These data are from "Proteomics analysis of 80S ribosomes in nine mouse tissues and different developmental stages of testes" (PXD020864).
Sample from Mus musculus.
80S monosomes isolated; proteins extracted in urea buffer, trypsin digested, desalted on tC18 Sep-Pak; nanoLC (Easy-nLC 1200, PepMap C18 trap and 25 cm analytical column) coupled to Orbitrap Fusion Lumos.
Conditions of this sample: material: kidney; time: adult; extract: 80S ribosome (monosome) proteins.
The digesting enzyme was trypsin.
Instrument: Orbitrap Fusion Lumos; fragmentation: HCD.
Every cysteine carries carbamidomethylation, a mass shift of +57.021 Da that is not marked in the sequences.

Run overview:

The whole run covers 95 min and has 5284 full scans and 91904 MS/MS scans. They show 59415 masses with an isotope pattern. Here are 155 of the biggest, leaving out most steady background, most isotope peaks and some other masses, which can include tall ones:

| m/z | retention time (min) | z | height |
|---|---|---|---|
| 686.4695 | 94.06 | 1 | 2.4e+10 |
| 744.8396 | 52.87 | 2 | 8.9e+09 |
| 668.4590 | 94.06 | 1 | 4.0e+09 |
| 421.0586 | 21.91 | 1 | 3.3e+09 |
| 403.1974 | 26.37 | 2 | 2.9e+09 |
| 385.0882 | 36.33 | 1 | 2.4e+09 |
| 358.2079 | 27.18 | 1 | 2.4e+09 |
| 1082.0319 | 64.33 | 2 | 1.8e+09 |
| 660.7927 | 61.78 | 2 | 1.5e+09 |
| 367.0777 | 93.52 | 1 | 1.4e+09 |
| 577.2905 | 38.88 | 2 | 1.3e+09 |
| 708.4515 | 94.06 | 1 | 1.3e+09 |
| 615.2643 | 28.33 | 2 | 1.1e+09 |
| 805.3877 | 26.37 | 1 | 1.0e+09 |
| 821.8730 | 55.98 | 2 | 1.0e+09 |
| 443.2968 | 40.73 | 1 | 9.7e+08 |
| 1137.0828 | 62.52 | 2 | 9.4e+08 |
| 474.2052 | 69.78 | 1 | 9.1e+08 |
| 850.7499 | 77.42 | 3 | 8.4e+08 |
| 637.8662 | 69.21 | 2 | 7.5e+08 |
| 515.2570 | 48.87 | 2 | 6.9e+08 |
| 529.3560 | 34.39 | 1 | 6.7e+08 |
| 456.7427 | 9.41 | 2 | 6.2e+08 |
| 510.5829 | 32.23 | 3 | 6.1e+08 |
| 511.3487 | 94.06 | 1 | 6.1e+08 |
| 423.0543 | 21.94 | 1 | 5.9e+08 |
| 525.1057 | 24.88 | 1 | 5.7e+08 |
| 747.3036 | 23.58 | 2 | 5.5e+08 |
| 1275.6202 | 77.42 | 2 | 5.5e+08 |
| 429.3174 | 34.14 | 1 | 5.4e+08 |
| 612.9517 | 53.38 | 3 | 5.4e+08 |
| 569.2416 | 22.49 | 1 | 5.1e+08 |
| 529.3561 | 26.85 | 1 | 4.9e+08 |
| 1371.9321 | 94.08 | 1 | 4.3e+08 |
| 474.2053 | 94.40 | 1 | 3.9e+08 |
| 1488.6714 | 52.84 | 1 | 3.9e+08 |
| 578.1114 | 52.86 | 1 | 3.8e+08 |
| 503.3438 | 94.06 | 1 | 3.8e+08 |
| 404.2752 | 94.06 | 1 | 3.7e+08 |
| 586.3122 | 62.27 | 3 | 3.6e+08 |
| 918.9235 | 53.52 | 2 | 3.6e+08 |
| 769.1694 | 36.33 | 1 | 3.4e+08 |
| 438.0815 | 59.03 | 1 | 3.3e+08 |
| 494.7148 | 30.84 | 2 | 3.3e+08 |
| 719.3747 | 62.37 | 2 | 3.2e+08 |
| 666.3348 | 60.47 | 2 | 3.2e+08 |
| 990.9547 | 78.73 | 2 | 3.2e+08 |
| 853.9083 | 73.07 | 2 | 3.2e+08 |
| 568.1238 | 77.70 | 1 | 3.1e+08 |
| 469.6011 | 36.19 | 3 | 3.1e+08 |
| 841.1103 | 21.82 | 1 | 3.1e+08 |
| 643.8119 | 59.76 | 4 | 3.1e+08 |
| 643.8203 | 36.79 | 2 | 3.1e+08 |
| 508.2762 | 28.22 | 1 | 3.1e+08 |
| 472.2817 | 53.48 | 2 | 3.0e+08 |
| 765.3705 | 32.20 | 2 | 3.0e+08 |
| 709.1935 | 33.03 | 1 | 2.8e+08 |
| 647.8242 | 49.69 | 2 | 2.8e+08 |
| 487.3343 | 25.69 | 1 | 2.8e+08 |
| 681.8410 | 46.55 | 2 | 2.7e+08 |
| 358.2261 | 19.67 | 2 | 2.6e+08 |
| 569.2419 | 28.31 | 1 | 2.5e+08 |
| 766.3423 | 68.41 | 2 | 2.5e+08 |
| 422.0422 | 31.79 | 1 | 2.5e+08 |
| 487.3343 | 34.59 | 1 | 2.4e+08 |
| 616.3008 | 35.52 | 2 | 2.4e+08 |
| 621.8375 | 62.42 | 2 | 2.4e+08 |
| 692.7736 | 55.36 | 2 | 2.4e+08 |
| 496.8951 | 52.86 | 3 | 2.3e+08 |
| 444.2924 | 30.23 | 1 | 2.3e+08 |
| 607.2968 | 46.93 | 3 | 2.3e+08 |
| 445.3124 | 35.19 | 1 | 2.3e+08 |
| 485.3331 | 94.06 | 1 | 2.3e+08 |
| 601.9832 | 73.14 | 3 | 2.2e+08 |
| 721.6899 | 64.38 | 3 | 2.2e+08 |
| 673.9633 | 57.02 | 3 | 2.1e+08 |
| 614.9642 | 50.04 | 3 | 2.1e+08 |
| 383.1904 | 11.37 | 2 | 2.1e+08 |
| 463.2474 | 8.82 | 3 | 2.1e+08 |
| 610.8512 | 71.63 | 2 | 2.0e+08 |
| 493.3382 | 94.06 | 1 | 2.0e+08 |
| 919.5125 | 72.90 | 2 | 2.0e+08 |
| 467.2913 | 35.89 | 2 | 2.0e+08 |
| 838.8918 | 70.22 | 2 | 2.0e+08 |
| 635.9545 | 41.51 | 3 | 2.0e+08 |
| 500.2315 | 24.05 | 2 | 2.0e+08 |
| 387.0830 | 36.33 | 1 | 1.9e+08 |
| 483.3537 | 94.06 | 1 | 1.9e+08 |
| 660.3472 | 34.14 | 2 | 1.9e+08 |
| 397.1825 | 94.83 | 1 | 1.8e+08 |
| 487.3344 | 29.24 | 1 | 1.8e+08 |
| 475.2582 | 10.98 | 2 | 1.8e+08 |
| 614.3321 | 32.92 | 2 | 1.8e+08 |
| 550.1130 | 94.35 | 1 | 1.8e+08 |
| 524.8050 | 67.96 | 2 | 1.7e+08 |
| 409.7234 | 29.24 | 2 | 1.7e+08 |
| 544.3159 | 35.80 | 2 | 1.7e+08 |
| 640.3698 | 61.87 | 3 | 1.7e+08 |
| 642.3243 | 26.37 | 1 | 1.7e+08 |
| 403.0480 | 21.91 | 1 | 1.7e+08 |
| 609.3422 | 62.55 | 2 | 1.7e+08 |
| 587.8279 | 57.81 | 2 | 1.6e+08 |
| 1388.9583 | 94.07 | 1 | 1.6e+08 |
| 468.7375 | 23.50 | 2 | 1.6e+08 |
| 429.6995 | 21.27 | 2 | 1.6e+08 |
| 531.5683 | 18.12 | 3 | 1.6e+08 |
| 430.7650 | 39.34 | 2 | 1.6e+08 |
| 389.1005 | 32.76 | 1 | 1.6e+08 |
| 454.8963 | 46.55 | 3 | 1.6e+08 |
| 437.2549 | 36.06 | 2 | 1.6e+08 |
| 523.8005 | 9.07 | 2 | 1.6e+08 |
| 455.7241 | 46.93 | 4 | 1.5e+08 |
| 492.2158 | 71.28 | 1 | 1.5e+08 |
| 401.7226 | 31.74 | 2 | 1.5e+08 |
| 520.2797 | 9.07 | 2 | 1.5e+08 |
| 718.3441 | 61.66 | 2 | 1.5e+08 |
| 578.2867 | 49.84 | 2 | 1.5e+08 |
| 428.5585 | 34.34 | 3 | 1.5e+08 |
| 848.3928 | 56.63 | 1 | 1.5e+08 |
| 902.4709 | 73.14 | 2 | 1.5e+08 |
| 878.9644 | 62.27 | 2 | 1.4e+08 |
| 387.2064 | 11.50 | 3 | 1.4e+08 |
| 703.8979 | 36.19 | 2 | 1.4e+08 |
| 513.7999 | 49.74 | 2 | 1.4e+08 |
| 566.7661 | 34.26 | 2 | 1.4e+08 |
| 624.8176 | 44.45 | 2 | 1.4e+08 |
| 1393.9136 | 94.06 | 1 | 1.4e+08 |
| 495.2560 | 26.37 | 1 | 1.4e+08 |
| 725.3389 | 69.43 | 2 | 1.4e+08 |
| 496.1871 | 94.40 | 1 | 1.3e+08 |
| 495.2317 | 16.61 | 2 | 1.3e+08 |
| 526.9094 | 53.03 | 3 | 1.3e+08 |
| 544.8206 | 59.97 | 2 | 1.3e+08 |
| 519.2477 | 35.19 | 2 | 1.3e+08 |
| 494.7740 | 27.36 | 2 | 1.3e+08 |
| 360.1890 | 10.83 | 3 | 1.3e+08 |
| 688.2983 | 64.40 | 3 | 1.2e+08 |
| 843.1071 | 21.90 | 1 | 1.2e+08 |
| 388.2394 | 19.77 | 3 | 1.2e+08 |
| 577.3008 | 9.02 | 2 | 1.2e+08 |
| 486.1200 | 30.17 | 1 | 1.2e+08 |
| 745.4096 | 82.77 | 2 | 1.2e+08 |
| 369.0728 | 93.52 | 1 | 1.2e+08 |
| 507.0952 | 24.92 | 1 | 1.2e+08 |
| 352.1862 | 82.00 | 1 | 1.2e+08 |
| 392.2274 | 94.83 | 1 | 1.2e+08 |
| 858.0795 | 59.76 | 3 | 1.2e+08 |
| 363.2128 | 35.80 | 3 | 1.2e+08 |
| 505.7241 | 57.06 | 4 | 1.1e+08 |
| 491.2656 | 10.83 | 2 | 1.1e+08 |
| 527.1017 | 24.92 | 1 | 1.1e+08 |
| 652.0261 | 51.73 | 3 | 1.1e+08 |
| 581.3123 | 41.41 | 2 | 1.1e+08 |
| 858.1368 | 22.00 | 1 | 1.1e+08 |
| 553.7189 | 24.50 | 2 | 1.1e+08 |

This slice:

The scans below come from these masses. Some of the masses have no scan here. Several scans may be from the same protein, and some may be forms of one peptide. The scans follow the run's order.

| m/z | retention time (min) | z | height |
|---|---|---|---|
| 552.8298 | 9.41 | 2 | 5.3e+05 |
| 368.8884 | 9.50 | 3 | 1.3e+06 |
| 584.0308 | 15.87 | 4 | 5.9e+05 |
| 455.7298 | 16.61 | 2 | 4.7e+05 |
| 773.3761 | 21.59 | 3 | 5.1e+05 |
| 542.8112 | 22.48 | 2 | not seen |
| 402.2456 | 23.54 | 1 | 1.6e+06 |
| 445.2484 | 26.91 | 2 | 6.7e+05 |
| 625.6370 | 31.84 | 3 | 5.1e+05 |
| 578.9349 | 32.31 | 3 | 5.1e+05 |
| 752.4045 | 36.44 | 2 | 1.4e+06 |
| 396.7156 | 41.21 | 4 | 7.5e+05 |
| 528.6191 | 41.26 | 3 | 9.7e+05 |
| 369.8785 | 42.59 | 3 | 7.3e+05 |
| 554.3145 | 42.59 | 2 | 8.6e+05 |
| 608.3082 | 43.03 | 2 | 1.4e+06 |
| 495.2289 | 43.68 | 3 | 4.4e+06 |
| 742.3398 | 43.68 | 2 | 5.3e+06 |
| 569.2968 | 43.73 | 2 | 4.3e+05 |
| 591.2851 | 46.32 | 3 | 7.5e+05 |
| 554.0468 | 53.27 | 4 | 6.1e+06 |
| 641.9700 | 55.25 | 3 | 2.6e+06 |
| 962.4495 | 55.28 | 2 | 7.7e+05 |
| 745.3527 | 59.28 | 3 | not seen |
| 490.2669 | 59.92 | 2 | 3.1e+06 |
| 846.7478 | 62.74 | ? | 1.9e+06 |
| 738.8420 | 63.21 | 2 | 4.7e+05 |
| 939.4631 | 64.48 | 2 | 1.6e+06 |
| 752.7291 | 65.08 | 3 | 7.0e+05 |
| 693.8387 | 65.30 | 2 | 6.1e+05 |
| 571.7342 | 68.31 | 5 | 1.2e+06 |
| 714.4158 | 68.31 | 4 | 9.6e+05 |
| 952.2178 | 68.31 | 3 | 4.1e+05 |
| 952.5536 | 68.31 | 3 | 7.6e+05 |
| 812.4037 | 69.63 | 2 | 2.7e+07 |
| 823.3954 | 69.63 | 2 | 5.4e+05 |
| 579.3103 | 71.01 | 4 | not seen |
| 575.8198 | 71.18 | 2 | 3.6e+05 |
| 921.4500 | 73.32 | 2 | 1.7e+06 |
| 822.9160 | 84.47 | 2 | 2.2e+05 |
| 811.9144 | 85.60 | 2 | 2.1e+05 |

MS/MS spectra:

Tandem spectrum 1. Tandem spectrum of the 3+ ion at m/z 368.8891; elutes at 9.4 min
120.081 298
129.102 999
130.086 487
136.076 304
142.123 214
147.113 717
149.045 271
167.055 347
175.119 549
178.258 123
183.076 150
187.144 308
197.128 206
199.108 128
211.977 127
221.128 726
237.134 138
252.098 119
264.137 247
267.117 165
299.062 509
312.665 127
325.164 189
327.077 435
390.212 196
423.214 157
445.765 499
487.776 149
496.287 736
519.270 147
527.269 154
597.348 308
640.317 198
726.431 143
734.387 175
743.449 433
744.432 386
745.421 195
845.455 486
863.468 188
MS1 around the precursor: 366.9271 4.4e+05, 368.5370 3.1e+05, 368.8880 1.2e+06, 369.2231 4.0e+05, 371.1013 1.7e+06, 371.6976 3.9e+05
Leading candidate: ITFNRPTKK, 0.99
Source protein: Enoyl-CoA delta isomerase 2 (Eci2, Q9WUR2) (or a close relative)
Fragment matches: y(1)-H2O+ 129.102 | y(8)++ 496.287 | y(1)+ 147.113 | y(7)++ 445.765 | y(1)-NH3+ 130.086 | y(6)+ 743.449 | a(2)+ 187.144 | F immonium 120.081 | b(2)-H2O+ 197.128 | y(8)-NH3++ 487.776 | TFNR internal 519.270 | y(6)-NH3+ 726.431

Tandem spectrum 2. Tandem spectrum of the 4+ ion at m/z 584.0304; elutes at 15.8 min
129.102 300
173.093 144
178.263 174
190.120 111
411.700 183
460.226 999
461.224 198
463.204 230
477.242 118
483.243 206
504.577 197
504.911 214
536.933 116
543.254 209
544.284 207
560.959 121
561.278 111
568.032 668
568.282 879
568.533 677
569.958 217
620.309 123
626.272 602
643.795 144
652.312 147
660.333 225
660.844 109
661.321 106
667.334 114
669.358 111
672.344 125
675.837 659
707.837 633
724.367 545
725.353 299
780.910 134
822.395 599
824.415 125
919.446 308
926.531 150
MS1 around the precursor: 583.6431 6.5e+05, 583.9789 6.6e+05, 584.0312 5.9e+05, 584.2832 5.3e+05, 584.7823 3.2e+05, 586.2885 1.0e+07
Leading candidate: RPMGQM[Oxidation]RPDNSKPPVYGACR, 0.50; RPM[Oxidation]GQMRPDNSKPPVYGACR, 0.40
The doubt is over which residue is modified.
Source protein: Fumarylacetoacetase (Fah, P35505)
Fragment matches (top candidate): y(8)++ 460.226 | p-CH4SO++++ M+1 568.282 | p-CH4SO++++ M+2 568.533 | p-CH4SO++++ 568.032 | b(12)++ 707.837 | y(5)+ 626.272 | y(7)+ 822.395 | y(8)+ 919.446 | y(6)+ 725.353 | y(4)+ 463.204 | b(15)+++ 569.958 | b(13)+++ M+1 504.911 | b(9)++ 543.254 | b(13)+++ 504.577 | y(7)++ 411.700 | b(11)++ 643.795 | b(14)+++ 536.933

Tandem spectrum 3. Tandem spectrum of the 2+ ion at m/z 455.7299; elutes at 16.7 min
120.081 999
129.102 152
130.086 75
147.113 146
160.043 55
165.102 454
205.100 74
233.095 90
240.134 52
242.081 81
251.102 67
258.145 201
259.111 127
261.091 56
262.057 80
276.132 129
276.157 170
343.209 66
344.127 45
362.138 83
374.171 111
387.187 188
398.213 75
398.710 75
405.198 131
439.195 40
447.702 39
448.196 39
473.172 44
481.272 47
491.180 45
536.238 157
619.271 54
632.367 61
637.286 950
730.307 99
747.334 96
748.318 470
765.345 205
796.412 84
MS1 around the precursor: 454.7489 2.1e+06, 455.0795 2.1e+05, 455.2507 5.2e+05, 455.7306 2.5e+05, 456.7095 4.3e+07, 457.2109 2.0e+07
Leading candidate: DYKDLEK, 0.99
Source protein: Mitochondrial transcription rescue factor 1 (Mtres1, Q9CQF4)
Fragment matches: y(2)-H2O+ 258.145 | y(2)+ 276.157 | y(1)-H2O+ 129.102 | y(1)+ 147.113 | b(6)-NH3++ 374.171 | b(6)-NH3+ 747.334 | y(1)-NH3+ 130.086 | y(6)++ 398.213 | a(2)+ 251.102 | y(5)+ 632.367 | b(2)-H2O+ 261.091
Probable co-eluting peptide: FQTMEEK/2 at m/z 456.71, with b(2)+ 276.132 | y(3)+ 405.198 | y(4)+ 536.238 | y(5)+ 637.286 | y(6)+ 765.345

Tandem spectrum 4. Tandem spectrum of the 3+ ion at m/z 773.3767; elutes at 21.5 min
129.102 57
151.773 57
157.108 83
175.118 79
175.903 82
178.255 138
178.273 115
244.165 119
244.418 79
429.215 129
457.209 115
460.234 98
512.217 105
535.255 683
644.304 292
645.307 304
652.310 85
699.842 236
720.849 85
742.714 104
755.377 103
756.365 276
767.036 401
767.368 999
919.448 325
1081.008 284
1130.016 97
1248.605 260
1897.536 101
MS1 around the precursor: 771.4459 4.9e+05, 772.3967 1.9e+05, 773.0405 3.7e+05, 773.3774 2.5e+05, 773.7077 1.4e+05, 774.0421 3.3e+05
Leading candidate: RPMGQMRPDNSKPPVYGACR with an M+1 precursor, 0.90
Source protein: Fumarylacetoacetase (Fah, P35505)
Fragment matches: p-NH3+++ 767.368 | b(9)++ 535.255 | p-H2O+++ 767.036 | y(8)+ 919.448 | y(19)++ 1081.008 | y(11)+ 1248.605 | b(12)++ 699.842 | b(7)++ 429.215 | y(8)++ 460.234 | y(1)-H2O+ 157.108 | y(1)+ 175.118

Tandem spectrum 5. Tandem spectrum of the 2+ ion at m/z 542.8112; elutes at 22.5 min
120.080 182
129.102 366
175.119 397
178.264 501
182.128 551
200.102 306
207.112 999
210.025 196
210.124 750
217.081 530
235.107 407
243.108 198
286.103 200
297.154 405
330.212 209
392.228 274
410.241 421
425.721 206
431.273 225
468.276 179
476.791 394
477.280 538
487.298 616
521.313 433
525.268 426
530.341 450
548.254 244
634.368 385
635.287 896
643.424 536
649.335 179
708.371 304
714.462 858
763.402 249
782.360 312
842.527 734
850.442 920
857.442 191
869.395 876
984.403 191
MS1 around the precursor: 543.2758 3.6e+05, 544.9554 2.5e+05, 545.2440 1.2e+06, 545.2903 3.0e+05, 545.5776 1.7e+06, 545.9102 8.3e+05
Leading candidate: [Carbamyl]-AQQALVQKR, 0.80
Source protein: ATP synthase peripheral stalk subunit b, mitochondrial (Atp5pb, Q9CQQ7), if the peptide is right
Fragment matches: y(6)+ 714.462 | y(7)+ 842.527 | y(8)-NH3++ 477.280 | y(5)+ 643.424 | y(4)+ 530.341 | y(1)+ 175.119 | y(3)+ 431.273 | b(2)+ 243.108

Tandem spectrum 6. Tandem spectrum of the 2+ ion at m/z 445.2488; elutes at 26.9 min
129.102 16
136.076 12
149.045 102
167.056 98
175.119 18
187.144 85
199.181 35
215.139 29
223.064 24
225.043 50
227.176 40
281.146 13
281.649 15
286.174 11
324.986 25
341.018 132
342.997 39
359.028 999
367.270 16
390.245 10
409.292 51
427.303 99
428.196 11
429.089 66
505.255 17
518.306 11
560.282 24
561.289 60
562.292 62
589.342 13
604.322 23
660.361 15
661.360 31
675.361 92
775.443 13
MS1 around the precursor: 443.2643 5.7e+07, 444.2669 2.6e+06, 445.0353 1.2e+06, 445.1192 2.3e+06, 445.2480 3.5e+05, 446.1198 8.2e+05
Leading candidate: TLAVQAMR, 0.90
Source protein: a variant or close relative of Methyltransferase like 7A1 (Tmt1a, Q8C6B0)
Fragment matches: y(6)+ 675.361 | a(2)+ 187.144 | b(2)+ 215.139 | y(5)+ 604.322 | y(1)+ 175.119 | y(4)+ 505.255 | b(3)+ 286.174

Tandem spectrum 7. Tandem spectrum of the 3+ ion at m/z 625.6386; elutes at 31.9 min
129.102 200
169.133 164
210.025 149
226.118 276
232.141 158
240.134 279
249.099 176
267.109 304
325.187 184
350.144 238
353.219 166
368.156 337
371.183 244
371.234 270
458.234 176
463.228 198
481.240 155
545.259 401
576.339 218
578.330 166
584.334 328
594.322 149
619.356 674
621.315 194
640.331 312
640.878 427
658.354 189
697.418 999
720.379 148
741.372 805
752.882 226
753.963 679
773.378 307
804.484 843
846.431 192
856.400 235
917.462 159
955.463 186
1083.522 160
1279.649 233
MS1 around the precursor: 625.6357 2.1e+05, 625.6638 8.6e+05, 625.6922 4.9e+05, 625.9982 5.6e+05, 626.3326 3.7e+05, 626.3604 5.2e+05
Leading candidate: RFSVMYNEQMASQKR, 0.60
Source protein: Methyltransferase like 7A1 (Tmt1a, Q8C6B0), if the peptide is right
Fragment matches: b(5)+ 621.315 | y(6)+ 720.379
Probable co-eluting peptide: EKLPQPVQVDPVTHCK/3 at m/z 625.66, with y(6)+ 741.372 | y(7)+ 856.400 | y(8)+ 955.463 | y(9)+ 1083.522 | y(11)+ 1279.649

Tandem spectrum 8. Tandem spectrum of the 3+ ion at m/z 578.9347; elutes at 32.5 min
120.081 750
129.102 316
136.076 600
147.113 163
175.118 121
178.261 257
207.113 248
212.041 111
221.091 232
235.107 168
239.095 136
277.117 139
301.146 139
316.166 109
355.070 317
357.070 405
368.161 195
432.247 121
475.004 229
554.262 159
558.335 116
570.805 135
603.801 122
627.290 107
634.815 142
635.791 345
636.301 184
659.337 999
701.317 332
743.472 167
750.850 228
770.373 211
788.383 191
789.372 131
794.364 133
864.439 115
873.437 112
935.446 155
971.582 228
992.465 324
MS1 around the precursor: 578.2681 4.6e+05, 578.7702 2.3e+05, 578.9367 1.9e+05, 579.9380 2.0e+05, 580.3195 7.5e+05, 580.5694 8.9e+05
Leading candidate: FSVMYNEQM[Oxidation]ASQKR, 0.99
Source protein: Methyltransferase like 7A1 (Tmt1a, Q8C6B0)
Fragment matches: F immonium 120.081 | Y immonium 136.076 | y(10)++ 635.791 | y(11)++ 701.317 | a(2)+ 207.113 | y(12)++ 750.850 | b(2)+ 235.107 | y(9)++ 554.262 | y(13)++ 794.364 | y(1)+ 175.118 | y(7)+ 864.439 | b(3)-H2O+ 316.166
Probable co-eluting peptide: YGFEPTQEGK/2 at m/z 578.27, with y(1)+ 147.113 | b(2)+ 221.091 | b(3)+ 368.161 | y(6)+ 659.337 | y(8)+ 935.446 | y(9)+ 992.465

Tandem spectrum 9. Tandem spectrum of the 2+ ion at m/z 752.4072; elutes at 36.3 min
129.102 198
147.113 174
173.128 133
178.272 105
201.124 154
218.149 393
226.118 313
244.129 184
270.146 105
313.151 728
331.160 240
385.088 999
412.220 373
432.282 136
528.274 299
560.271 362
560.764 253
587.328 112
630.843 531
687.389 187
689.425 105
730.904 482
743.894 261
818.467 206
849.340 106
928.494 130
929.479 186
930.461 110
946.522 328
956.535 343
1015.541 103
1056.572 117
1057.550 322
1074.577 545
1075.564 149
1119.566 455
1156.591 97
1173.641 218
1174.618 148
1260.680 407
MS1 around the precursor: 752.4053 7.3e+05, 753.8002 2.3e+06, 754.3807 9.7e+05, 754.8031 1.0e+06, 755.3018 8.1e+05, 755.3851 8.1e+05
Leading candidate: [Carbamyl]-SISVQQEKETIAK, 0.85
Source protein: ATP synthase peripheral stalk subunit b, mitochondrial (Atp5pb, Q9CQQ7)
Fragment matches: b(3)-H2O+ 313.151 | y(9)+ 1074.577 | y(11)++ 630.843 | y(11)+ 1260.680 | y(2)+ 218.149 | b(4)-H2O+ 412.220 | y(8)+ 946.522 | y(9)-NH3+ 1057.550 | b(2)-H2O+ 226.118 | p-NH3++ 743.894 | b(3)+ 331.160 | y(10)+ 1173.641 | y(7)+ 818.467 | y(1)-H2O+ 129.102 | y(12)++ 687.389 | b(2)+ 244.129 | y(1)+ 147.113 | y(2)-NH3+ 201.124 | y(4)+ 432.282 | y(9)-H2O+ 1056.572 | y(10)++ 587.328 | y(6)+ 689.425

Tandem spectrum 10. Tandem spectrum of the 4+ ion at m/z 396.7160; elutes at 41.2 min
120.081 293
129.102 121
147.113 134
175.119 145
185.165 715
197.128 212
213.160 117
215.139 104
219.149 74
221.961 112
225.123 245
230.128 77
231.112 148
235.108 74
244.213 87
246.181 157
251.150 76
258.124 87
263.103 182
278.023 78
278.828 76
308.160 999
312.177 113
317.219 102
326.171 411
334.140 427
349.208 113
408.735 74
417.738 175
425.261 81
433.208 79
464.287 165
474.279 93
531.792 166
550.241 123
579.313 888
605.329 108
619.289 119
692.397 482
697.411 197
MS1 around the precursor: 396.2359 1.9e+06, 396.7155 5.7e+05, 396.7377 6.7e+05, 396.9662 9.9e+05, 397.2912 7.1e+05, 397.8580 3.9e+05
Leading candidate: QFVFDLHSGKLHR, 0.99
Source protein: Endoplasmic reticulum resident protein 44 (Erp44, Q9D1Q6)
Fragment matches: F immonium 120.081 | y(6)+ 697.411 | y(7)++ 417.738 | y(9)++ 531.792 | y(1)+ 175.119 | b(5)-H2O+ 619.289 | y(6)++ 349.208 | y(2)+ 312.177 | y(10)++ 605.329 | y(8)++ 474.279 | b(2)-H2O+ 258.124 | y(3)+ 425.261 | y(7)+++ 278.828 | y(7)-H2O++ 408.735

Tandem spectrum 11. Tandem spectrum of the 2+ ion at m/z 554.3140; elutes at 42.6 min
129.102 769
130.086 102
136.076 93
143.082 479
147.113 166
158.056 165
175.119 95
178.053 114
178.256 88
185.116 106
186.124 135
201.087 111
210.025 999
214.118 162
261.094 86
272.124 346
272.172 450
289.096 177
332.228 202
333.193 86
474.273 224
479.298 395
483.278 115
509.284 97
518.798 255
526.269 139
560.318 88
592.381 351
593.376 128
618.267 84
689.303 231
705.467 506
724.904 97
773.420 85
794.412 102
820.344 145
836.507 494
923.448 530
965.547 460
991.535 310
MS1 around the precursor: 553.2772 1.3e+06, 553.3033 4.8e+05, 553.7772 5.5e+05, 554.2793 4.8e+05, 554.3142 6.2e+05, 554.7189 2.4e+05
Leading candidate: AAEMLLFGKK, 0.99
Source protein: Enoyl-CoA delta isomerase 2 (Eci2, Q9WUR2) (or a close relative)
Fragment matches: y(1)-H2O+ 129.102 | y(6)+ 705.467 | y(7)+ 836.507 | b(2)+ 143.082 | y(8)+ 965.547 | y(4)+ 479.298 | y(5)+ 592.381 | b(3)+ 272.124 | y(9)++ 518.798 | y(8)-H2O++ 474.273 | y(3)+ 332.228 | y(1)+ 147.113 | GK internal 186.124 | y(8)++ 483.278 | AE internal 201.087 | y(1)-NH3+ 130.086 | FGK internal 333.193

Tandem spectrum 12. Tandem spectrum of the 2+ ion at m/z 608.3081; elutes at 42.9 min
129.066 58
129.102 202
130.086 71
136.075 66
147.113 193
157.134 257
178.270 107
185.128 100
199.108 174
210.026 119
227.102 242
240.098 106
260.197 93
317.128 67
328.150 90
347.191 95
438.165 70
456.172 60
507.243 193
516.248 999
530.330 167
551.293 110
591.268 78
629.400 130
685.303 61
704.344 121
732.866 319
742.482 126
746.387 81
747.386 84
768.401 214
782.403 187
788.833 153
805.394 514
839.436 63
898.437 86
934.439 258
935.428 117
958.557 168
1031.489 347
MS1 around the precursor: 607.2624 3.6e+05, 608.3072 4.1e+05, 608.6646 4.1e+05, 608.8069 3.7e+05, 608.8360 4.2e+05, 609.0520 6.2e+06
Leading candidate: ALPETIEDAEK, 0.99
Source protein: Solute carrier family 22 member 2 (Slc22a2, O70577)
Fragment matches: y(9)++ 516.248 | y(7)+ 805.394 | y(9)+ 1031.489 | y(8)+ 934.439 | a(2)+ 157.134 | PE internal 227.102 | y(1)-H2O+ 129.102 | y(1)+ 147.113 | y(9)-H2O++ 507.243 | PE-CO internal 199.108 | y(6)+ 704.344 | b(2)+ 185.128 | y(3)+ 347.191 | PET internal 328.150 | y(5)+ 591.268 | y(1)-NH3+ 130.086 | PETIED internal 685.303
Probable co-eluting peptide: EQSELVAQALK/2 at m/z 608.33, with y(2)+ 260.197 | y(5)+ 530.330 | y(6)+ 629.400 | y(7)+ 742.482 | y(9)+ 958.557

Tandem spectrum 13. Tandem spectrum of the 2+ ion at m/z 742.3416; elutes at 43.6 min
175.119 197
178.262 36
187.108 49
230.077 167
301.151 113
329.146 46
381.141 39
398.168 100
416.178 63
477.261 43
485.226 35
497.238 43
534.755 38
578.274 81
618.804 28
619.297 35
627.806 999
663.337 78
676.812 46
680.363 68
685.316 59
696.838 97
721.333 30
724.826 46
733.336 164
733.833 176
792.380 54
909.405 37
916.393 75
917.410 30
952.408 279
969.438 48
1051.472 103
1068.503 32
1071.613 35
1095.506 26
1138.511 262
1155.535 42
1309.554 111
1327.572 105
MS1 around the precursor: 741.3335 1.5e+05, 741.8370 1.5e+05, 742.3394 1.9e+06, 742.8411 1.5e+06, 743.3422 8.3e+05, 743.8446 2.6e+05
Leading candidate: GGDVSVCEWYRR, 0.99
Source protein: Cytochrome c oxidase subunit 6B1 (Cox6b1, P56391)
Fragment matches: y(9)++ 627.806 | y(6)-NH3+ 952.408 | y(8)-NH3+ 1138.511 | y(1)+ 175.119 | p-NH3++ 733.833 | b(3)+ 230.077 | p-H2O++ 733.336 | a(4)+ 301.151 | b(11)+ 1309.554 | y(7)-NH3+ 1051.472 | b(5)-H2O+ 398.168 | y(8)++ 578.274 | y(4)-NH3+ 663.337 | y(4)+ 680.363 | b(5)+ 416.178 | y(10)++ 685.316 | y(5)-NH3+ 792.380 | VS internal 187.108 | y(6)+ 969.438 | y(10)-NH3++ 676.812 | b(4)+ 329.146 | y(3)-NH3+ 477.261 | b(6)-H2O+ 497.238 | y(8)+ 1155.535 | y(7)++ 534.755 | y(6)++ 485.226 | y(9)-NH3++ 619.297 | y(7)+ 1068.503 | y(9)-H2O++ 618.804

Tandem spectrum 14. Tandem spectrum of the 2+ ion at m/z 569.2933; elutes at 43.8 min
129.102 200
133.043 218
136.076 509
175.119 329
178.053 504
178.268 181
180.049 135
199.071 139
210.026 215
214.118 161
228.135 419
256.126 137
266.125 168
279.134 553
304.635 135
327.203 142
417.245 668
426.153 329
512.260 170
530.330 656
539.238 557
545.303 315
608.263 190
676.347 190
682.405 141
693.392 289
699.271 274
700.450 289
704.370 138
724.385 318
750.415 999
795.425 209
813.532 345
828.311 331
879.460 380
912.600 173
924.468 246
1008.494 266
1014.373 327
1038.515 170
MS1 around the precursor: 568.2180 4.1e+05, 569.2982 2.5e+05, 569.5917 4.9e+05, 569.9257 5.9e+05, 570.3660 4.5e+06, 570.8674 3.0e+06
Leading candidate: VNEATEFLSK, 0.90
Source protein: Protein mono-ADP-ribosyltransferase PARP4 (Parp4, E9PYK3)
Fragment matches: y(6)+ 724.385 | y(8)+ 924.468 | y(7)+ 795.425 | y(1)-H2O+ 129.102 | y(9)+ 1038.515 | b(2)+ 214.118
Probable co-eluting peptide: HQCLCEEGYILER/3 at m/z 569.59, with y(1)+ 175.119 | b(2)+ 266.125 | y(3)+ 417.245 | b(3)+ 426.153 | y(4)+ 530.330 | b(4)+ 539.238 | y(5)+ 693.392 | b(5)+ 699.271 | y(6)+ 750.415 | b(6)+ 828.311 | y(7)+ 879.460 | y(8)+ 1008.494 | b(8)+ 1014.373

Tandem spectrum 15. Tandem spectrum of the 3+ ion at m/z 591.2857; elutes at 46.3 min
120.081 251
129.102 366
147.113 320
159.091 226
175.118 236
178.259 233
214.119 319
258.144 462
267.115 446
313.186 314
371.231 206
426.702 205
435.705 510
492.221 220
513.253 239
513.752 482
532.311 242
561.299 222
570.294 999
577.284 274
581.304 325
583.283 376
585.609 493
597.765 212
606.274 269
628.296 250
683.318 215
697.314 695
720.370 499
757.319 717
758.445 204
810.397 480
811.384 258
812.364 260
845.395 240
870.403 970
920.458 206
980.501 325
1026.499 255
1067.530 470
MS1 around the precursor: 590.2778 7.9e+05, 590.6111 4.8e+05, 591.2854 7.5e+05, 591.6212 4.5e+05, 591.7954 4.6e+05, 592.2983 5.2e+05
Leading candidate: no confident match

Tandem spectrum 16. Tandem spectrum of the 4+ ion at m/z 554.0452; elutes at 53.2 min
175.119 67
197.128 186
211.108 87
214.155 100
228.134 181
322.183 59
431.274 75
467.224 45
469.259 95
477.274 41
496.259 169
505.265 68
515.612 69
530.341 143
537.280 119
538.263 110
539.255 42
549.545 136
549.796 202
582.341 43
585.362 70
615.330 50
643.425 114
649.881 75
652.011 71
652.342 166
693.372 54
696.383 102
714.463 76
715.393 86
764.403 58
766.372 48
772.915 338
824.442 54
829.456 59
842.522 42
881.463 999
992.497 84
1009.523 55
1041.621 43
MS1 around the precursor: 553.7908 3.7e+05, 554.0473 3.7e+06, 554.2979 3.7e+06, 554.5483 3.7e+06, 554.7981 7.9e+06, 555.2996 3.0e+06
Leading candidate: QIQDAIDMEKAQQALVQKR, 0.99
Source protein: ATP synthase peripheral stalk subunit b, mitochondrial (Atp5pb, Q9CQQ7)
Fragment matches: y(13)++ 772.915 | p-NH3++++ 549.796 | y(4)+ 530.341 | p-H2O++++ 549.545 | y(5)+ 643.425 | b(5)-H2O+ 538.263 | a(2)+ 214.155 | y(6)+ 714.463 | y(11)++ 649.881 | y(3)+ 431.274 | y(10)++ 585.362 | y(13)+++ 515.612 | y(1)+ 175.119 | y(14)++ 829.456 | y(13)-NH3++ 764.403 | y(16)+++ 615.330 | b(7)-H2O+ 766.372 | b(4)-H2O+ 467.224 | y(9)+ 1041.621 | y(7)+ 842.522 | y(12)+++ 477.274
Probable co-eluting peptide: VQGQNLFFR/2 at m/z 554.80, with b(2)+ 228.134 | y(3)+ 469.259 | y(4)+ 582.341 | y(5)+ 696.383 | y(6)+ 824.442 | y(7)+ 881.463 | y(8)+ 1009.523

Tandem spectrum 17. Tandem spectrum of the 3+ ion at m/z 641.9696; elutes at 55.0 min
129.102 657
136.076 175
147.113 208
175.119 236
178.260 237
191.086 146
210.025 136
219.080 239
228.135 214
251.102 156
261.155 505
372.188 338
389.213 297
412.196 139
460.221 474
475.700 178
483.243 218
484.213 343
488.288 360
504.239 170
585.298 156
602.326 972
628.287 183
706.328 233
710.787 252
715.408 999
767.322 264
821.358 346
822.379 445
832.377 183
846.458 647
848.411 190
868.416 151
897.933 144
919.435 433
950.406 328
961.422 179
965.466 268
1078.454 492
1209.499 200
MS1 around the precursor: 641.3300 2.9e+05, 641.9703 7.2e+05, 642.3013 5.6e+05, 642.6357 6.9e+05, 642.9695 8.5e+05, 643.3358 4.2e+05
Leading candidate: MSMKEVDEQMLNVQNK, 0.99
Source protein: Tubulin beta-4B chain (Tubb4b, P68372) (or a close relative)
Fragment matches: y(6)+ 715.408 | y(5)+ 602.326 | y(1)-H2O+ 129.102 | y(7)+ 846.458 | y(2)+ 261.155 | b(9)+ 1078.454 | y(4)+ 488.288 | b(7)+ 821.358 | y(3)-NH3+ 372.188 | b(8)+ 950.406 | y(3)+ 389.213 | b(2)+ 219.080 | b(6)+ 706.328 | LN internal 228.135 | y(1)+ 147.113 | b(10)+ 1209.499 | b(14)++ 832.377 | b(8)++ 475.700 | y(5)-NH3+ 585.298 | a(2)+ 191.086

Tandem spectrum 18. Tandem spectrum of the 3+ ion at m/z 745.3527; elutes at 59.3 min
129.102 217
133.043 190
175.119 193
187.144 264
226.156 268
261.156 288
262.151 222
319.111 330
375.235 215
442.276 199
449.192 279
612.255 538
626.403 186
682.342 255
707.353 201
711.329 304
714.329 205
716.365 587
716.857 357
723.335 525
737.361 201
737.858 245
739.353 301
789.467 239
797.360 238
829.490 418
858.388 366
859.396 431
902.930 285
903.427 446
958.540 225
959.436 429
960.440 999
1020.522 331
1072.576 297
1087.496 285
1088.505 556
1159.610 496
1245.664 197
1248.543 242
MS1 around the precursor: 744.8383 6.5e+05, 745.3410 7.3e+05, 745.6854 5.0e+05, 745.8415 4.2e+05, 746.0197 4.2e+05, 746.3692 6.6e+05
Leading candidate: QATEGPCNMPKPGMLDFVNK, 0.60
Source protein: Enoyl-CoA delta isomerase 2 (Eci2, Q9WUR2), if the peptide is right
Fragment matches: y(16)++ M+1 903.427 | y(9)+ 1020.522 | p-H2O+++ 739.353 | y(2)+ 261.156 | y(16)++ 902.930 | y(13)-NH3++ M+1 737.858 | y(1)-H2O+ 129.102 | y(13)-NH3++ 737.361 | y(11)+ 1245.664 | C(cam) immonium 133.043

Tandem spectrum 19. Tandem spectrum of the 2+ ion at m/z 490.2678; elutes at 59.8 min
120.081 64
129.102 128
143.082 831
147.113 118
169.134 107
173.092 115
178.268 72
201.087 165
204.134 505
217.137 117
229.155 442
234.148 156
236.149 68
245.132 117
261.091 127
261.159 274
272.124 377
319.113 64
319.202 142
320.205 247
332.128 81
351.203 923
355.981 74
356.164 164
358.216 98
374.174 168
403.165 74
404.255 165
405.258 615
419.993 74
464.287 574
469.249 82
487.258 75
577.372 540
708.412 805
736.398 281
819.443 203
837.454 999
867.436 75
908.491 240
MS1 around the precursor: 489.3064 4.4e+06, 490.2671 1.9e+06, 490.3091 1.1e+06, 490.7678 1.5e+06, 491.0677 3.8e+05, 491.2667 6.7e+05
Compared with scan 11, this peptide measures about 128.09 Da lighter. The peaks in common include that scan's b(2)+, b(3)+ and y(1)+. Moved by the same mass: scan 11's y(3)+ to 204.134 (y(2)+ here), y(4)+ to 351.203 (y(3)+ here), y(5)+ to 464.287 (y(4)+ here), y(6)+ to 577.372 (y(5)+ here), y(7)+ to 708.412 (y(6)+ here).
Leading candidate: AAEMLLFGK, 0.99
Source protein: Enoyl-CoA delta isomerase 2 (Eci2, Q9WUR2) (or a close relative)
Fragment matches: y(7)+ 837.454 | y(3)+ 351.203 | b(2)+ 143.082 | y(6)+ 708.412 | y(4)+ 464.287 | y(5)+ 577.372 | y(2)+ 204.134 | b(3)+ 272.124 | LF internal 261.159 | y(8)+ 908.491 | y(7)-H2O+ 819.443 | EML internal 374.174 | AE internal 201.087 | EML-H2O internal 356.164 | y(1)-H2O+ 129.102 | EM internal 261.091 | y(1)+ 147.113 | ML-CO internal 217.137 | ML internal 245.132 | AE-CO internal 173.092 | MLL internal 358.216 | AEM internal 332.128 | EMLL internal 487.258 | b(4)+ 403.165 | F immonium 120.081

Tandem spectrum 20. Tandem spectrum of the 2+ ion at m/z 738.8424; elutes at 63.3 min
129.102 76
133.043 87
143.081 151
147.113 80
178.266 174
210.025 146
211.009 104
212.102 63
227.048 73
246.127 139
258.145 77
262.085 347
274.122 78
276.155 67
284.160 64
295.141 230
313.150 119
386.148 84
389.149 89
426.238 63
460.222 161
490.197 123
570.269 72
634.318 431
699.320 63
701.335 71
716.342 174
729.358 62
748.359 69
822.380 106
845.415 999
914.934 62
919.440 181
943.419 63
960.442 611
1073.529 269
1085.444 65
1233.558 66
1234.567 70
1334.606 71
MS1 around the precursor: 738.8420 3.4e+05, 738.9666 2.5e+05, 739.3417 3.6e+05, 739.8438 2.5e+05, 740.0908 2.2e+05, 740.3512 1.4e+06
Leading candidate: [Carbamyl]-VTCIDPNPNFEK, 0.85
Source protein: Methyltransferase like 7A1 (Tmt1a, Q8C6B0)
Fragment matches: y(7)+ 845.415 | y(8)+ 960.442 | y(5)+ 634.318 | TC internal 262.085 | y(9)+ 1073.529 | b(1)+ 143.081 | CI-CO internal 246.127 | TCID internal 490.197 | CID internal 389.149 | C(cam) immonium 133.043 | b(3)-H2O+ 386.148 | y(1)+ 147.113 | CI internal 274.122 | y(2)-H2O+ 258.145 | y(1)-H2O+ 129.102 | PNPNF internal 570.269 | y(11)+ 1334.606 | y(10)+ M+1 1234.567 | y(6)+ 748.359 | y(2)+ 276.155 | y(10)+ 1233.558 | PN internal 212.102 | y(8)-NH3+ 943.419

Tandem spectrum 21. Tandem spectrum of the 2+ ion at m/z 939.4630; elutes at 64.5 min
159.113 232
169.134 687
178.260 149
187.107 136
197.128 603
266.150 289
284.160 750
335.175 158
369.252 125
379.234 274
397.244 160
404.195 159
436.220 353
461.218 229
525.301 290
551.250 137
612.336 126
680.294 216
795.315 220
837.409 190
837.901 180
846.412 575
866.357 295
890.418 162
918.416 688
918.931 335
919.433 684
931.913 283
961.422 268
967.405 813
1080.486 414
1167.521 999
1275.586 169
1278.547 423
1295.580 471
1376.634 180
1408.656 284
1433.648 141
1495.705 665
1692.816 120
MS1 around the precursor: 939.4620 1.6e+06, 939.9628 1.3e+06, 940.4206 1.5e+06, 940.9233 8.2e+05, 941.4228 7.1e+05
Leading candidate: SVPVSLQSLTADEDTGMK, 0.99
Source protein: Solute carrier family 22 member 2 (Slc22a2, O70577)
Fragment matches: y(11)+ 1167.521 | y(9)+ 967.405 | b(3)+ 284.160 | VP-CO internal 169.134 | y(14)+ 1495.705 | VP internal 197.128 | y(16)++ 846.412 | y(12)+ 1295.580 | y(12)-NH3+ 1278.547 | y(10)+ 1080.486 | y(4)+ 436.220 | y(8)+ 866.357 | PVSLQ internal 525.301 | b(3)-H2O+ 266.150 | y(13)+ 1408.656 | a(2)+ 159.113 | y(7)+ 795.315 | y(6)+ 680.294 | y(16)-H2O++ 837.409 | y(16)-NH3++ 837.901 | PVSL internal 397.244 | y(3)+ 335.175 | y(5)+ 551.250 | b(2)+ 187.107 | PVSLQS internal 612.336

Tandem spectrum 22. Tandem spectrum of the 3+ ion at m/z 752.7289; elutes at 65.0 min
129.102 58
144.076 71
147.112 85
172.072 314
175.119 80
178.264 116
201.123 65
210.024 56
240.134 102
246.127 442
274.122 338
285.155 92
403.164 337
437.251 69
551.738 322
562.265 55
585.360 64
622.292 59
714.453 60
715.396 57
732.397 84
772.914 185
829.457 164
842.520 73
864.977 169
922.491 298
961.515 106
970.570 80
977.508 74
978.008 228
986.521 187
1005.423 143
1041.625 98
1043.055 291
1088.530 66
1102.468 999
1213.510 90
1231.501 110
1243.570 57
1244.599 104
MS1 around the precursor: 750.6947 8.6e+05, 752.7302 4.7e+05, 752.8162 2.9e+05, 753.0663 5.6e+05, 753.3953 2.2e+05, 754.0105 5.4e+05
Relative to scan 16, the neutral mass is about 43.01 Da heavier. The peaks in common include that scan's y(1)+, y(6)+, y(7)+, y(9)+, y(10)++, y(13)++ and y(14)++.
Leading candidate: [Carbamyl]-QIQDAIDMEKAQQALVQKR, 0.90
Source protein: ATP synthase peripheral stalk subunit b, mitochondrial (Atp5pb, Q9CQQ7)
Fragment matches: b(1)+ 172.072 | y(16)++ 922.491 | y(18)++ 1043.055 | y(17)-NH3++ 978.008 | y(17)++ 986.521 | y(13)++ 772.914 | y(15)++ 864.977 | y(14)++ 829.457 | y(9)+ 1041.625 | b(2)+ 285.155 | y(8)+ 970.570 | y(1)+ 175.119 | y(7)+ 842.520 | a(1)+ 144.076 | y(10)++ 585.360 | y(6)+ 714.453 | y(12)++ 715.396

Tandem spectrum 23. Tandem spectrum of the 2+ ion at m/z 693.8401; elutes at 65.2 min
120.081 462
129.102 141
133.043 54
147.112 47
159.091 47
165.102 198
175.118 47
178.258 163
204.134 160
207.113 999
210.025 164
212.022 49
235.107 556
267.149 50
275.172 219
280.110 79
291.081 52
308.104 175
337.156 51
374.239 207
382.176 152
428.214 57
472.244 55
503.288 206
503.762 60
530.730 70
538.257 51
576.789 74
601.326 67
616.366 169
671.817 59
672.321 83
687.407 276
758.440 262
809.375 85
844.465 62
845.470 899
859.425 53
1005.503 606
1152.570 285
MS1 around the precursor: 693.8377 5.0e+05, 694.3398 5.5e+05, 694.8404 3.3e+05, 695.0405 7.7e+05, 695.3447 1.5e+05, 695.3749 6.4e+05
Leading candidate: SFFCSAALEVAGK, 0.99
Source protein: Intercellular adhesion molecule 1 (Icam1, P13597)
Fragment matches: a(2)+ 207.113 | y(9)+ 845.470 | y(10)+ 1005.503 | b(2)+ 235.107 | F immonium 120.081 | y(11)+ 1152.570 | y(7)+ 687.407 | y(8)+ 758.440 | y(3)+ 275.172 | y(4)+ 374.239 | FC internal 308.104 | y(6)+ 616.366 | y(2)+ 204.134 | b(3)+ 382.176 | y(1)-H2O+ 129.102 | FC-CO internal 280.110 | y(11)++ 576.789 | C(cam) immonium 133.043 | y(1)+ 147.112

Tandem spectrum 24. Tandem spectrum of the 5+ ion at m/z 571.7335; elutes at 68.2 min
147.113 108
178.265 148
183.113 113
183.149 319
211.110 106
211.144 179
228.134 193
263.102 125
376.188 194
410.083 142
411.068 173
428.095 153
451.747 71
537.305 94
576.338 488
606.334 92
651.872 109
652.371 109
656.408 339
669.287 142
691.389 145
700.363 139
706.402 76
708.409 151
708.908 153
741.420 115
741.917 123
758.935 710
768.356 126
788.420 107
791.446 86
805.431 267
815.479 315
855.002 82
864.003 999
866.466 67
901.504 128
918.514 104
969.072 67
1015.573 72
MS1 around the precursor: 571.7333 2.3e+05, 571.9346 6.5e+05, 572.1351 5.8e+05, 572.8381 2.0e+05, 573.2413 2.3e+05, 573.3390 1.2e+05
Leading candidate: LNLQHIQAPLPLTLVRPHIYGYAVK, 0.99
Source protein: a variant or close relative of Methyltransferase like 7A1 (Tmt1a, Q8C6B0)
Fragment matches: y(15)++ 864.003 | y(13)++ 758.935 | y(15)+++ 576.338 | PL-CO internal 183.149 | y(14)++ 815.479 | b(2)+ 228.134 | PL internal 211.144 | y(12)++ M+1 708.908 | y(12)++ 708.409 | y(6)+ 700.363 | y(11)++ 651.872 | y(11)++ M+1 652.371 | y(1)+ 147.113 | b(2)-NH3+ 211.110 | b(8)+ 918.514 | y(5)+ 537.305 | b(5)+ 606.334 | y(15)-H2O++ 855.002 | b(9)+ 1015.573 | y(17)++ 969.072

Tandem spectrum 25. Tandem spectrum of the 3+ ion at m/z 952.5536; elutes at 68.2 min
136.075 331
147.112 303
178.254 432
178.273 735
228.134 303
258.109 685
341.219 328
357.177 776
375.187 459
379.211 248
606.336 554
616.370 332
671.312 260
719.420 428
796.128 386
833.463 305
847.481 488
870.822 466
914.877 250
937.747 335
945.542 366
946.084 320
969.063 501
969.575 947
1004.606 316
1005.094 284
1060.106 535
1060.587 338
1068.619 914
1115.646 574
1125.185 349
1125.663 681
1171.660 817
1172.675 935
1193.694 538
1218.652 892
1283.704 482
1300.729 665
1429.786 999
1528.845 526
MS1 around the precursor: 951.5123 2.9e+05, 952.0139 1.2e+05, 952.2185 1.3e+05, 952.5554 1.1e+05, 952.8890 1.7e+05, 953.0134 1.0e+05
Leading candidate: LNLQHIQAPLPLTLVRPHIYGYAVK with an M+1 precursor, 0.90
Source protein: a variant or close relative of Methyltransferase like 7A1 (Tmt1a, Q8C6B0)
Fragment matches: y(19)++ 1068.619 | b(5)+ 606.336 | y(21)++ 1193.694 | y(19)-NH3++ 1060.106 | y(17)++ 969.063 | b(7)+ 847.481 | b(6)+ 719.420 | Y immonium 136.075 | b(3)+ 341.219 | b(2)+ 228.134 | y(1)+ 147.112 | LQH internal 379.211

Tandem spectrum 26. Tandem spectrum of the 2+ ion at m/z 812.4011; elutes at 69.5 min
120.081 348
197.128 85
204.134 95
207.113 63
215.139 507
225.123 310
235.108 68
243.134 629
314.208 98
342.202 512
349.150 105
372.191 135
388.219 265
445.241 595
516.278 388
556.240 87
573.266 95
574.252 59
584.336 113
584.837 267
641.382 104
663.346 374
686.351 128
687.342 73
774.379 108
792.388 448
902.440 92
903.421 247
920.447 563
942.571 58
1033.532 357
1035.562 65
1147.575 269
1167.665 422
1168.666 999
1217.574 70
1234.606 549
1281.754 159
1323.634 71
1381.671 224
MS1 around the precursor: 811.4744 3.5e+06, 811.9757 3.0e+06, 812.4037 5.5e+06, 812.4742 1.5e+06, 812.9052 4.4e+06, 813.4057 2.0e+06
Leading candidate: ELFSNLQEFAGPSGK, 0.99
Source protein: Methyltransferase like 7A1 (Tmt1a, Q8C6B0)
Fragment matches: b(2)+ 243.134 | y(5)+ 445.241 | y(9)+ 920.447 | y(12)+ 1234.606 | a(2)+ 215.139 | y(8)+ 792.388 | y(6)+ 516.278 | y(7)+ 663.346 | y(10)+ 1033.532 | F immonium 120.081 | b(2)-H2O+ 225.123 | y(11)+ 1147.575 | y(4)+ 388.219 | y(9)-NH3+ 903.421 | y(13)+ 1381.671 | b(3)-H2O+ 372.191 | b(6)-H2O+ 686.351 | y(8)-H2O+ 774.379 | FSN internal 349.150 | b(5)-H2O+ 573.266 | y(2)+ 204.134 | y(9)-H2O+ 902.440 | y(12)-NH3+ 1217.574 | FS internal 235.108 | FS-CO internal 207.113 | b(5)-NH3+ 574.252

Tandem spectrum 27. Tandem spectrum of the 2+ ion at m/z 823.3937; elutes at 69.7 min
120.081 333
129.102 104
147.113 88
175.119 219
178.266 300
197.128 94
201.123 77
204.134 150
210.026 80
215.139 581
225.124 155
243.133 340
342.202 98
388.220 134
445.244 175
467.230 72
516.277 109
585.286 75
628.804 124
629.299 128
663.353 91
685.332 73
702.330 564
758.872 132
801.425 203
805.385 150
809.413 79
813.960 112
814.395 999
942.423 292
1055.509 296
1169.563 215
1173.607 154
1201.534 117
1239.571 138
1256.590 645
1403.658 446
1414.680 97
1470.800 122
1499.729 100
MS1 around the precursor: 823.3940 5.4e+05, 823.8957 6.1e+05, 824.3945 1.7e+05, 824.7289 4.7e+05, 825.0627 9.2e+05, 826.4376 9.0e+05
Relative to scan 26, this peptide measures about 21.99 Da heavier. Shared peaks include that scan's b(2)+, y(2)+, y(4)+, y(5)+, y(6)+ and y(7)+. Moved by the same mass: that scan's y(9)+ to 942.423, y(10)+ to 1055.509, y(11)+ to 1169.563, y(12)+ to 1256.590, y(13)+ to 1403.658.
Leading candidate: ELFSNLQEFAGPSGK with a sodium ion in place of a proton (+21.982 Da) (unlocalised), 0.90
Source protein: Methyltransferase like 7A1 (Tmt1a, Q8C6B0)
Fragment matches: p-H2O++ 814.395 | y(12)+ 1256.590 | a(2)+ 215.139 | y(13)++ 702.330 | y(13)+ 1403.658 | b(2)+ 243.133 | F immonium 120.081 | y(10)+ 1055.509 | y(9)+ 942.423 | y(11)+ 1169.563 | y(5)+ 445.244 | b(2)-H2O+ 225.124 | y(2)+ 204.134 | y(12)-NH3+ 1239.571 | y(4)+ 388.220 | y(14)++ 758.872 | y(12)++ 628.804 | b(10)+ 1201.534 | y(6)+ 516.277 | y(1)-H2O+ 129.102 | y(14)-NH3+ 1499.729 | y(7)+ 663.353 | y(1)+ 147.113 | y(11)++ 585.286

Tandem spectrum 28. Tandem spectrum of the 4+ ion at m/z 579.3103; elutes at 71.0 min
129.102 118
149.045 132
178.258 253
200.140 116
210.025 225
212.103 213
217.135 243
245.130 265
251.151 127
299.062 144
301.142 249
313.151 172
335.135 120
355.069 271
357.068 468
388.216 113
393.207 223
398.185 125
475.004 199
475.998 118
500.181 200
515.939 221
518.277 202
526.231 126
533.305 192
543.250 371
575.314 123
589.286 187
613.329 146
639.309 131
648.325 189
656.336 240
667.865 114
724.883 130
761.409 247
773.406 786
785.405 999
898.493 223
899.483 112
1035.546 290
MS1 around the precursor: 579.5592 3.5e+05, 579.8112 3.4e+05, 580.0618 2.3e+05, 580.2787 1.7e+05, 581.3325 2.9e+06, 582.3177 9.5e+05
Leading candidate: [Carbamyl]-GKENALLPNWLHLPVGYHGR, 0.30; GK[Carbamyl]ENALLPNWLHLPVGYHGR, 0.05
The doubt is over which residue is modified.
Source protein: Fumarylacetoacetase (Fah, P35505), if the peptide is right
Fragment matches (top candidate): y(7)+ 785.405 | y(13)++ 773.406 | b(5)+ 543.250 | y(9)+ 1035.546 | PNWLHL internal 761.409 | b(6)+ 656.336 | y(7)++ 393.207 | y(8)+ 898.493 | y(13)+++ 515.939 | b(2)-NH3+ 212.103 | y(9)++ 518.277 | PNWLH internal 648.325 | y(5)+ 589.286 | b(6)-NH3+ 639.309 | y(12)++ 724.883 | LH internal 251.151 | b(5)-NH3+ 526.231 | PNW internal 398.185 | y(11)++ 667.865

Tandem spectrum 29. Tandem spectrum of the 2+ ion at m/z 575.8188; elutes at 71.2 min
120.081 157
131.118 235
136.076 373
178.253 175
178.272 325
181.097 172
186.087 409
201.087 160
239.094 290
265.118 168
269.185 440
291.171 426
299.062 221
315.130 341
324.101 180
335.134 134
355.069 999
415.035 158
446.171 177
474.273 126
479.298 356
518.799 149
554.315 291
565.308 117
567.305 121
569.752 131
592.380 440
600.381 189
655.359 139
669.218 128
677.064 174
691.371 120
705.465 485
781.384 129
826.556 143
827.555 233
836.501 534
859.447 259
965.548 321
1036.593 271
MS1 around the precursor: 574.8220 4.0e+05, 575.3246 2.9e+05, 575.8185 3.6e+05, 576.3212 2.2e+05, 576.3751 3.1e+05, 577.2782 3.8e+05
Compared with scan 11, the neutral mass is about 43.01 Da heavier. Shared peaks include scan 11's y(4)+, y(5)+, y(6)+, y(7)+, y(8)+ and y(9)++. Moved by the same mass: that scan's b(2)+ to 186.087, b(3)+ to 315.130.
Leading candidate: [Carbamyl]-AAEMLLFGKK, 0.85
Source protein: Enoyl-CoA delta isomerase 2 (Eci2, Q9WUR2) (or a close relative)
Fragment matches: y(7)+ 836.501 | y(6)+ 705.465 | y(5)+ 592.380 | b(2)+ 186.087 | y(4)+ 479.298 | b(3)+ 315.130 | y(8)+ 965.548 | y(9)+ 1036.593 | b(4)+ 446.171 | F immonium 120.081 | y(9)++ 518.799 | y(8)-H2O++ 474.273 | p-NH3++ 567.305

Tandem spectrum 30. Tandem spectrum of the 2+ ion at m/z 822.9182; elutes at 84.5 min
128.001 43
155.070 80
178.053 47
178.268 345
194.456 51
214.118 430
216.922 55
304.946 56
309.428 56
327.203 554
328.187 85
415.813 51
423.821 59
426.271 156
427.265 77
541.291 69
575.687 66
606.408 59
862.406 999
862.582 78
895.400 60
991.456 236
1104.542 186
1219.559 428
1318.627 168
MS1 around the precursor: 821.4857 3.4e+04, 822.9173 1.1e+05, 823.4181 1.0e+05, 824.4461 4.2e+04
Leading candidate: [Carbamyl]-AVLVDLEPGTMDSVR, 0.40
Source protein: Tubulin beta-4B chain (Tubb4b, P68372) (or a close relative), if the peptide is right
Fragment matches: y(8)+ 862.406 | b(3)+ 327.203 | b(2)+ 214.118 | y(11)+ 1219.559 | y(9)+ 991.456 | y(10)+ 1104.542 | y(12)+ 1318.627 | b(4)+ 426.271 | LVD internal 328.187 | b(5)+ 541.291

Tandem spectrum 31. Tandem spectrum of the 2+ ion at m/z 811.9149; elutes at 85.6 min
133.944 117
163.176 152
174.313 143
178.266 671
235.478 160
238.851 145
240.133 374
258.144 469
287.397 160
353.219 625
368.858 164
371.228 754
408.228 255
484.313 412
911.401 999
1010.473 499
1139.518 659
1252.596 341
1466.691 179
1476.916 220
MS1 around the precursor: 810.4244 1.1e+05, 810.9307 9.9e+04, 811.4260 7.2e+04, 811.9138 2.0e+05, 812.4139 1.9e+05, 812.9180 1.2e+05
Leading candidate: [Carbamyl]-LTLLEVGCGTGANFK, 0.40
Source protein: Methyltransferase like 7A1 (Tmt1a, Q8C6B0), if the peptide is right
Fragment matches: y(9)+ 911.401 | b(3)+ 371.228 | y(11)+ 1139.518 | b(3)-H2O+ 353.219 | y(10)+ 1010.473 | b(2)+ 258.144 | b(4)+ 484.313 | b(2)-H2O+ 240.133 | y(12)+ 1252.596 | y(3)+ 408.228

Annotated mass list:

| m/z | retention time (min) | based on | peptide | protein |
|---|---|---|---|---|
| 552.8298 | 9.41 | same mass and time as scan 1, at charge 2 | ITFNRPTKK | Eci2 (or a close relative) |
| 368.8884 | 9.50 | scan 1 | ITFNRPTKK | Eci2 (or a close relative) |
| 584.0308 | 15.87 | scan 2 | RPMGQM[Oxidation]RPDNSKPPVYGACR (site uncertain) | Fah |
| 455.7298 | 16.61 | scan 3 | DYKDLEK | Mtres1 |
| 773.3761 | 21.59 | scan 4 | RPMGQMRPDNSKPPVYGACR with an M+1 precursor | Fah |
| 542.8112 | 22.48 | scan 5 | [Carbamyl]-AQQALVQKR (uncertain) | Atp5pb, if the peptide is right |
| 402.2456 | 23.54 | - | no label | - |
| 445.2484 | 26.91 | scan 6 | TLAVQAMR | a variant or close relative of Tmt1a |
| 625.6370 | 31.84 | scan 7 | RFSVMYNEQMASQKR (uncertain) | Tmt1a, if the peptide is right |
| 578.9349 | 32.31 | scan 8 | FSVMYNEQM[Oxidation]ASQKR | Tmt1a |
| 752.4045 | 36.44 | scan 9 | [Carbamyl]-SISVQQEKETIAK | Atp5pb |
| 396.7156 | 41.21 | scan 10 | QFVFDLHSGKLHR | Erp44 |
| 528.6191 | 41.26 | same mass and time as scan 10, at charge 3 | QFVFDLHSGKLHR | Erp44 |
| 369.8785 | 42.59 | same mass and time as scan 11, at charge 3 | AAEMLLFGKK | Eci2 (or a close relative) |
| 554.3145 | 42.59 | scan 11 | AAEMLLFGKK | Eci2 (or a close relative) |
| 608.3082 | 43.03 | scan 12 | ALPETIEDAEK | Slc22a2 |
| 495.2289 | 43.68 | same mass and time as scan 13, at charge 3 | GGDVSVCEWYRR | Cox6b1 |
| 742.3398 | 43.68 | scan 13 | GGDVSVCEWYRR | Cox6b1 |
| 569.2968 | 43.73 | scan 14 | VNEATEFLSK | Parp4 |
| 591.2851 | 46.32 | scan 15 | no label | - |
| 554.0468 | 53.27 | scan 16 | QIQDAIDMEKAQQALVQKR | Atp5pb |
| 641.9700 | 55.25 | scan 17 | MSMKEVDEQMLNVQNK | Tubb4b (or a close relative) |
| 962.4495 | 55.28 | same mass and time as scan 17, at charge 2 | MSMKEVDEQMLNVQNK | Tubb4b (or a close relative) |
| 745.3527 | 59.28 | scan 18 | QATEGPCNMPKPGMLDFVNK (uncertain) | Eci2, if the peptide is right |
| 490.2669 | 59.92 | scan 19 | AAEMLLFGK | Eci2 (or a close relative) |
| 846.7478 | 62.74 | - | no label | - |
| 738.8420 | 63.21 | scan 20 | [Carbamyl]-VTCIDPNPNFEK | Tmt1a |
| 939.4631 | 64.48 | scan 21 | SVPVSLQSLTADEDTGMK | Slc22a2 |
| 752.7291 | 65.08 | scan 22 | [Carbamyl]-QIQDAIDMEKAQQALVQKR | Atp5pb |
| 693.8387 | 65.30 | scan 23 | SFFCSAALEVAGK | Icam1 |
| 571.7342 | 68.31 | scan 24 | LNLQHIQAPLPLTLVRPHIYGYAVK | a variant or close relative of Tmt1a |
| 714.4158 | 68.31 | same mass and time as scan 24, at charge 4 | LNLQHIQAPLPLTLVRPHIYGYAVK | a variant or close relative of Tmt1a |
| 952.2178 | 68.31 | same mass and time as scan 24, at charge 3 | LNLQHIQAPLPLTLVRPHIYGYAVK | a variant or close relative of Tmt1a |
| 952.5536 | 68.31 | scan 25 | LNLQHIQAPLPLTLVRPHIYGYAVK with an M+1 precursor | a variant or close relative of Tmt1a |
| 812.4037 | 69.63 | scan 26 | ELFSNLQEFAGPSGK | Tmt1a |
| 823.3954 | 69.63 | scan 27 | ELFSNLQEFAGPSGK, carrying a sodium ion in place of a proton (+21.982 Da) at an undetermined site | Tmt1a |
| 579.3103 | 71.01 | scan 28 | [Carbamyl]-GKENALLPNWLHLPVGYHGR (only a guess) | Fah, if the peptide is right |
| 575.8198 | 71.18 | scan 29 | [Carbamyl]-AAEMLLFGKK | Eci2 (or a close relative) |
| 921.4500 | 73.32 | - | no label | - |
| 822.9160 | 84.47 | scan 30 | [Carbamyl]-AVLVDLEPGTMDSVR (only a guess) | Tubb4b (or a close relative), if the peptide is right |
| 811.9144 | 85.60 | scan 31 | [Carbamyl]-LTLLEVGCGTGANFK (only a guess) | Tmt1a, if the peptide is right |

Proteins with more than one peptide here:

- Scans 1, 11, 19 and 29: 3 peptides of Enoyl-CoA delta isomerase 2 (Eci2, Q9WUR2). These scans cover residues 151-159 and 293-302 of its 391 residues. Each could also come from a close relative. Scan 18 may belong here too.
- Scans 6, 8, 20, 24, 25, 26 and 27: 5 peptides of Methyltransferase like 7A1 (Tmt1a, Q8C6B0) or of its close relatives. Scans 7 and 31 may belong here too.
- Scans 9, 16 and 22: 2 peptides of ATP synthase peripheral stalk subunit b, mitochondrial (Atp5pb, Q9CQQ7). These scans cover residues 145-163 and 226-238 of its 256 residues. Scan 5 may belong here too.
- Scans 12 and 21: 2 peptides of Solute carrier family 22 member 2 (Slc22a2, O70577). These scans cover residues 313-330 and 521-531 of its 553 residues.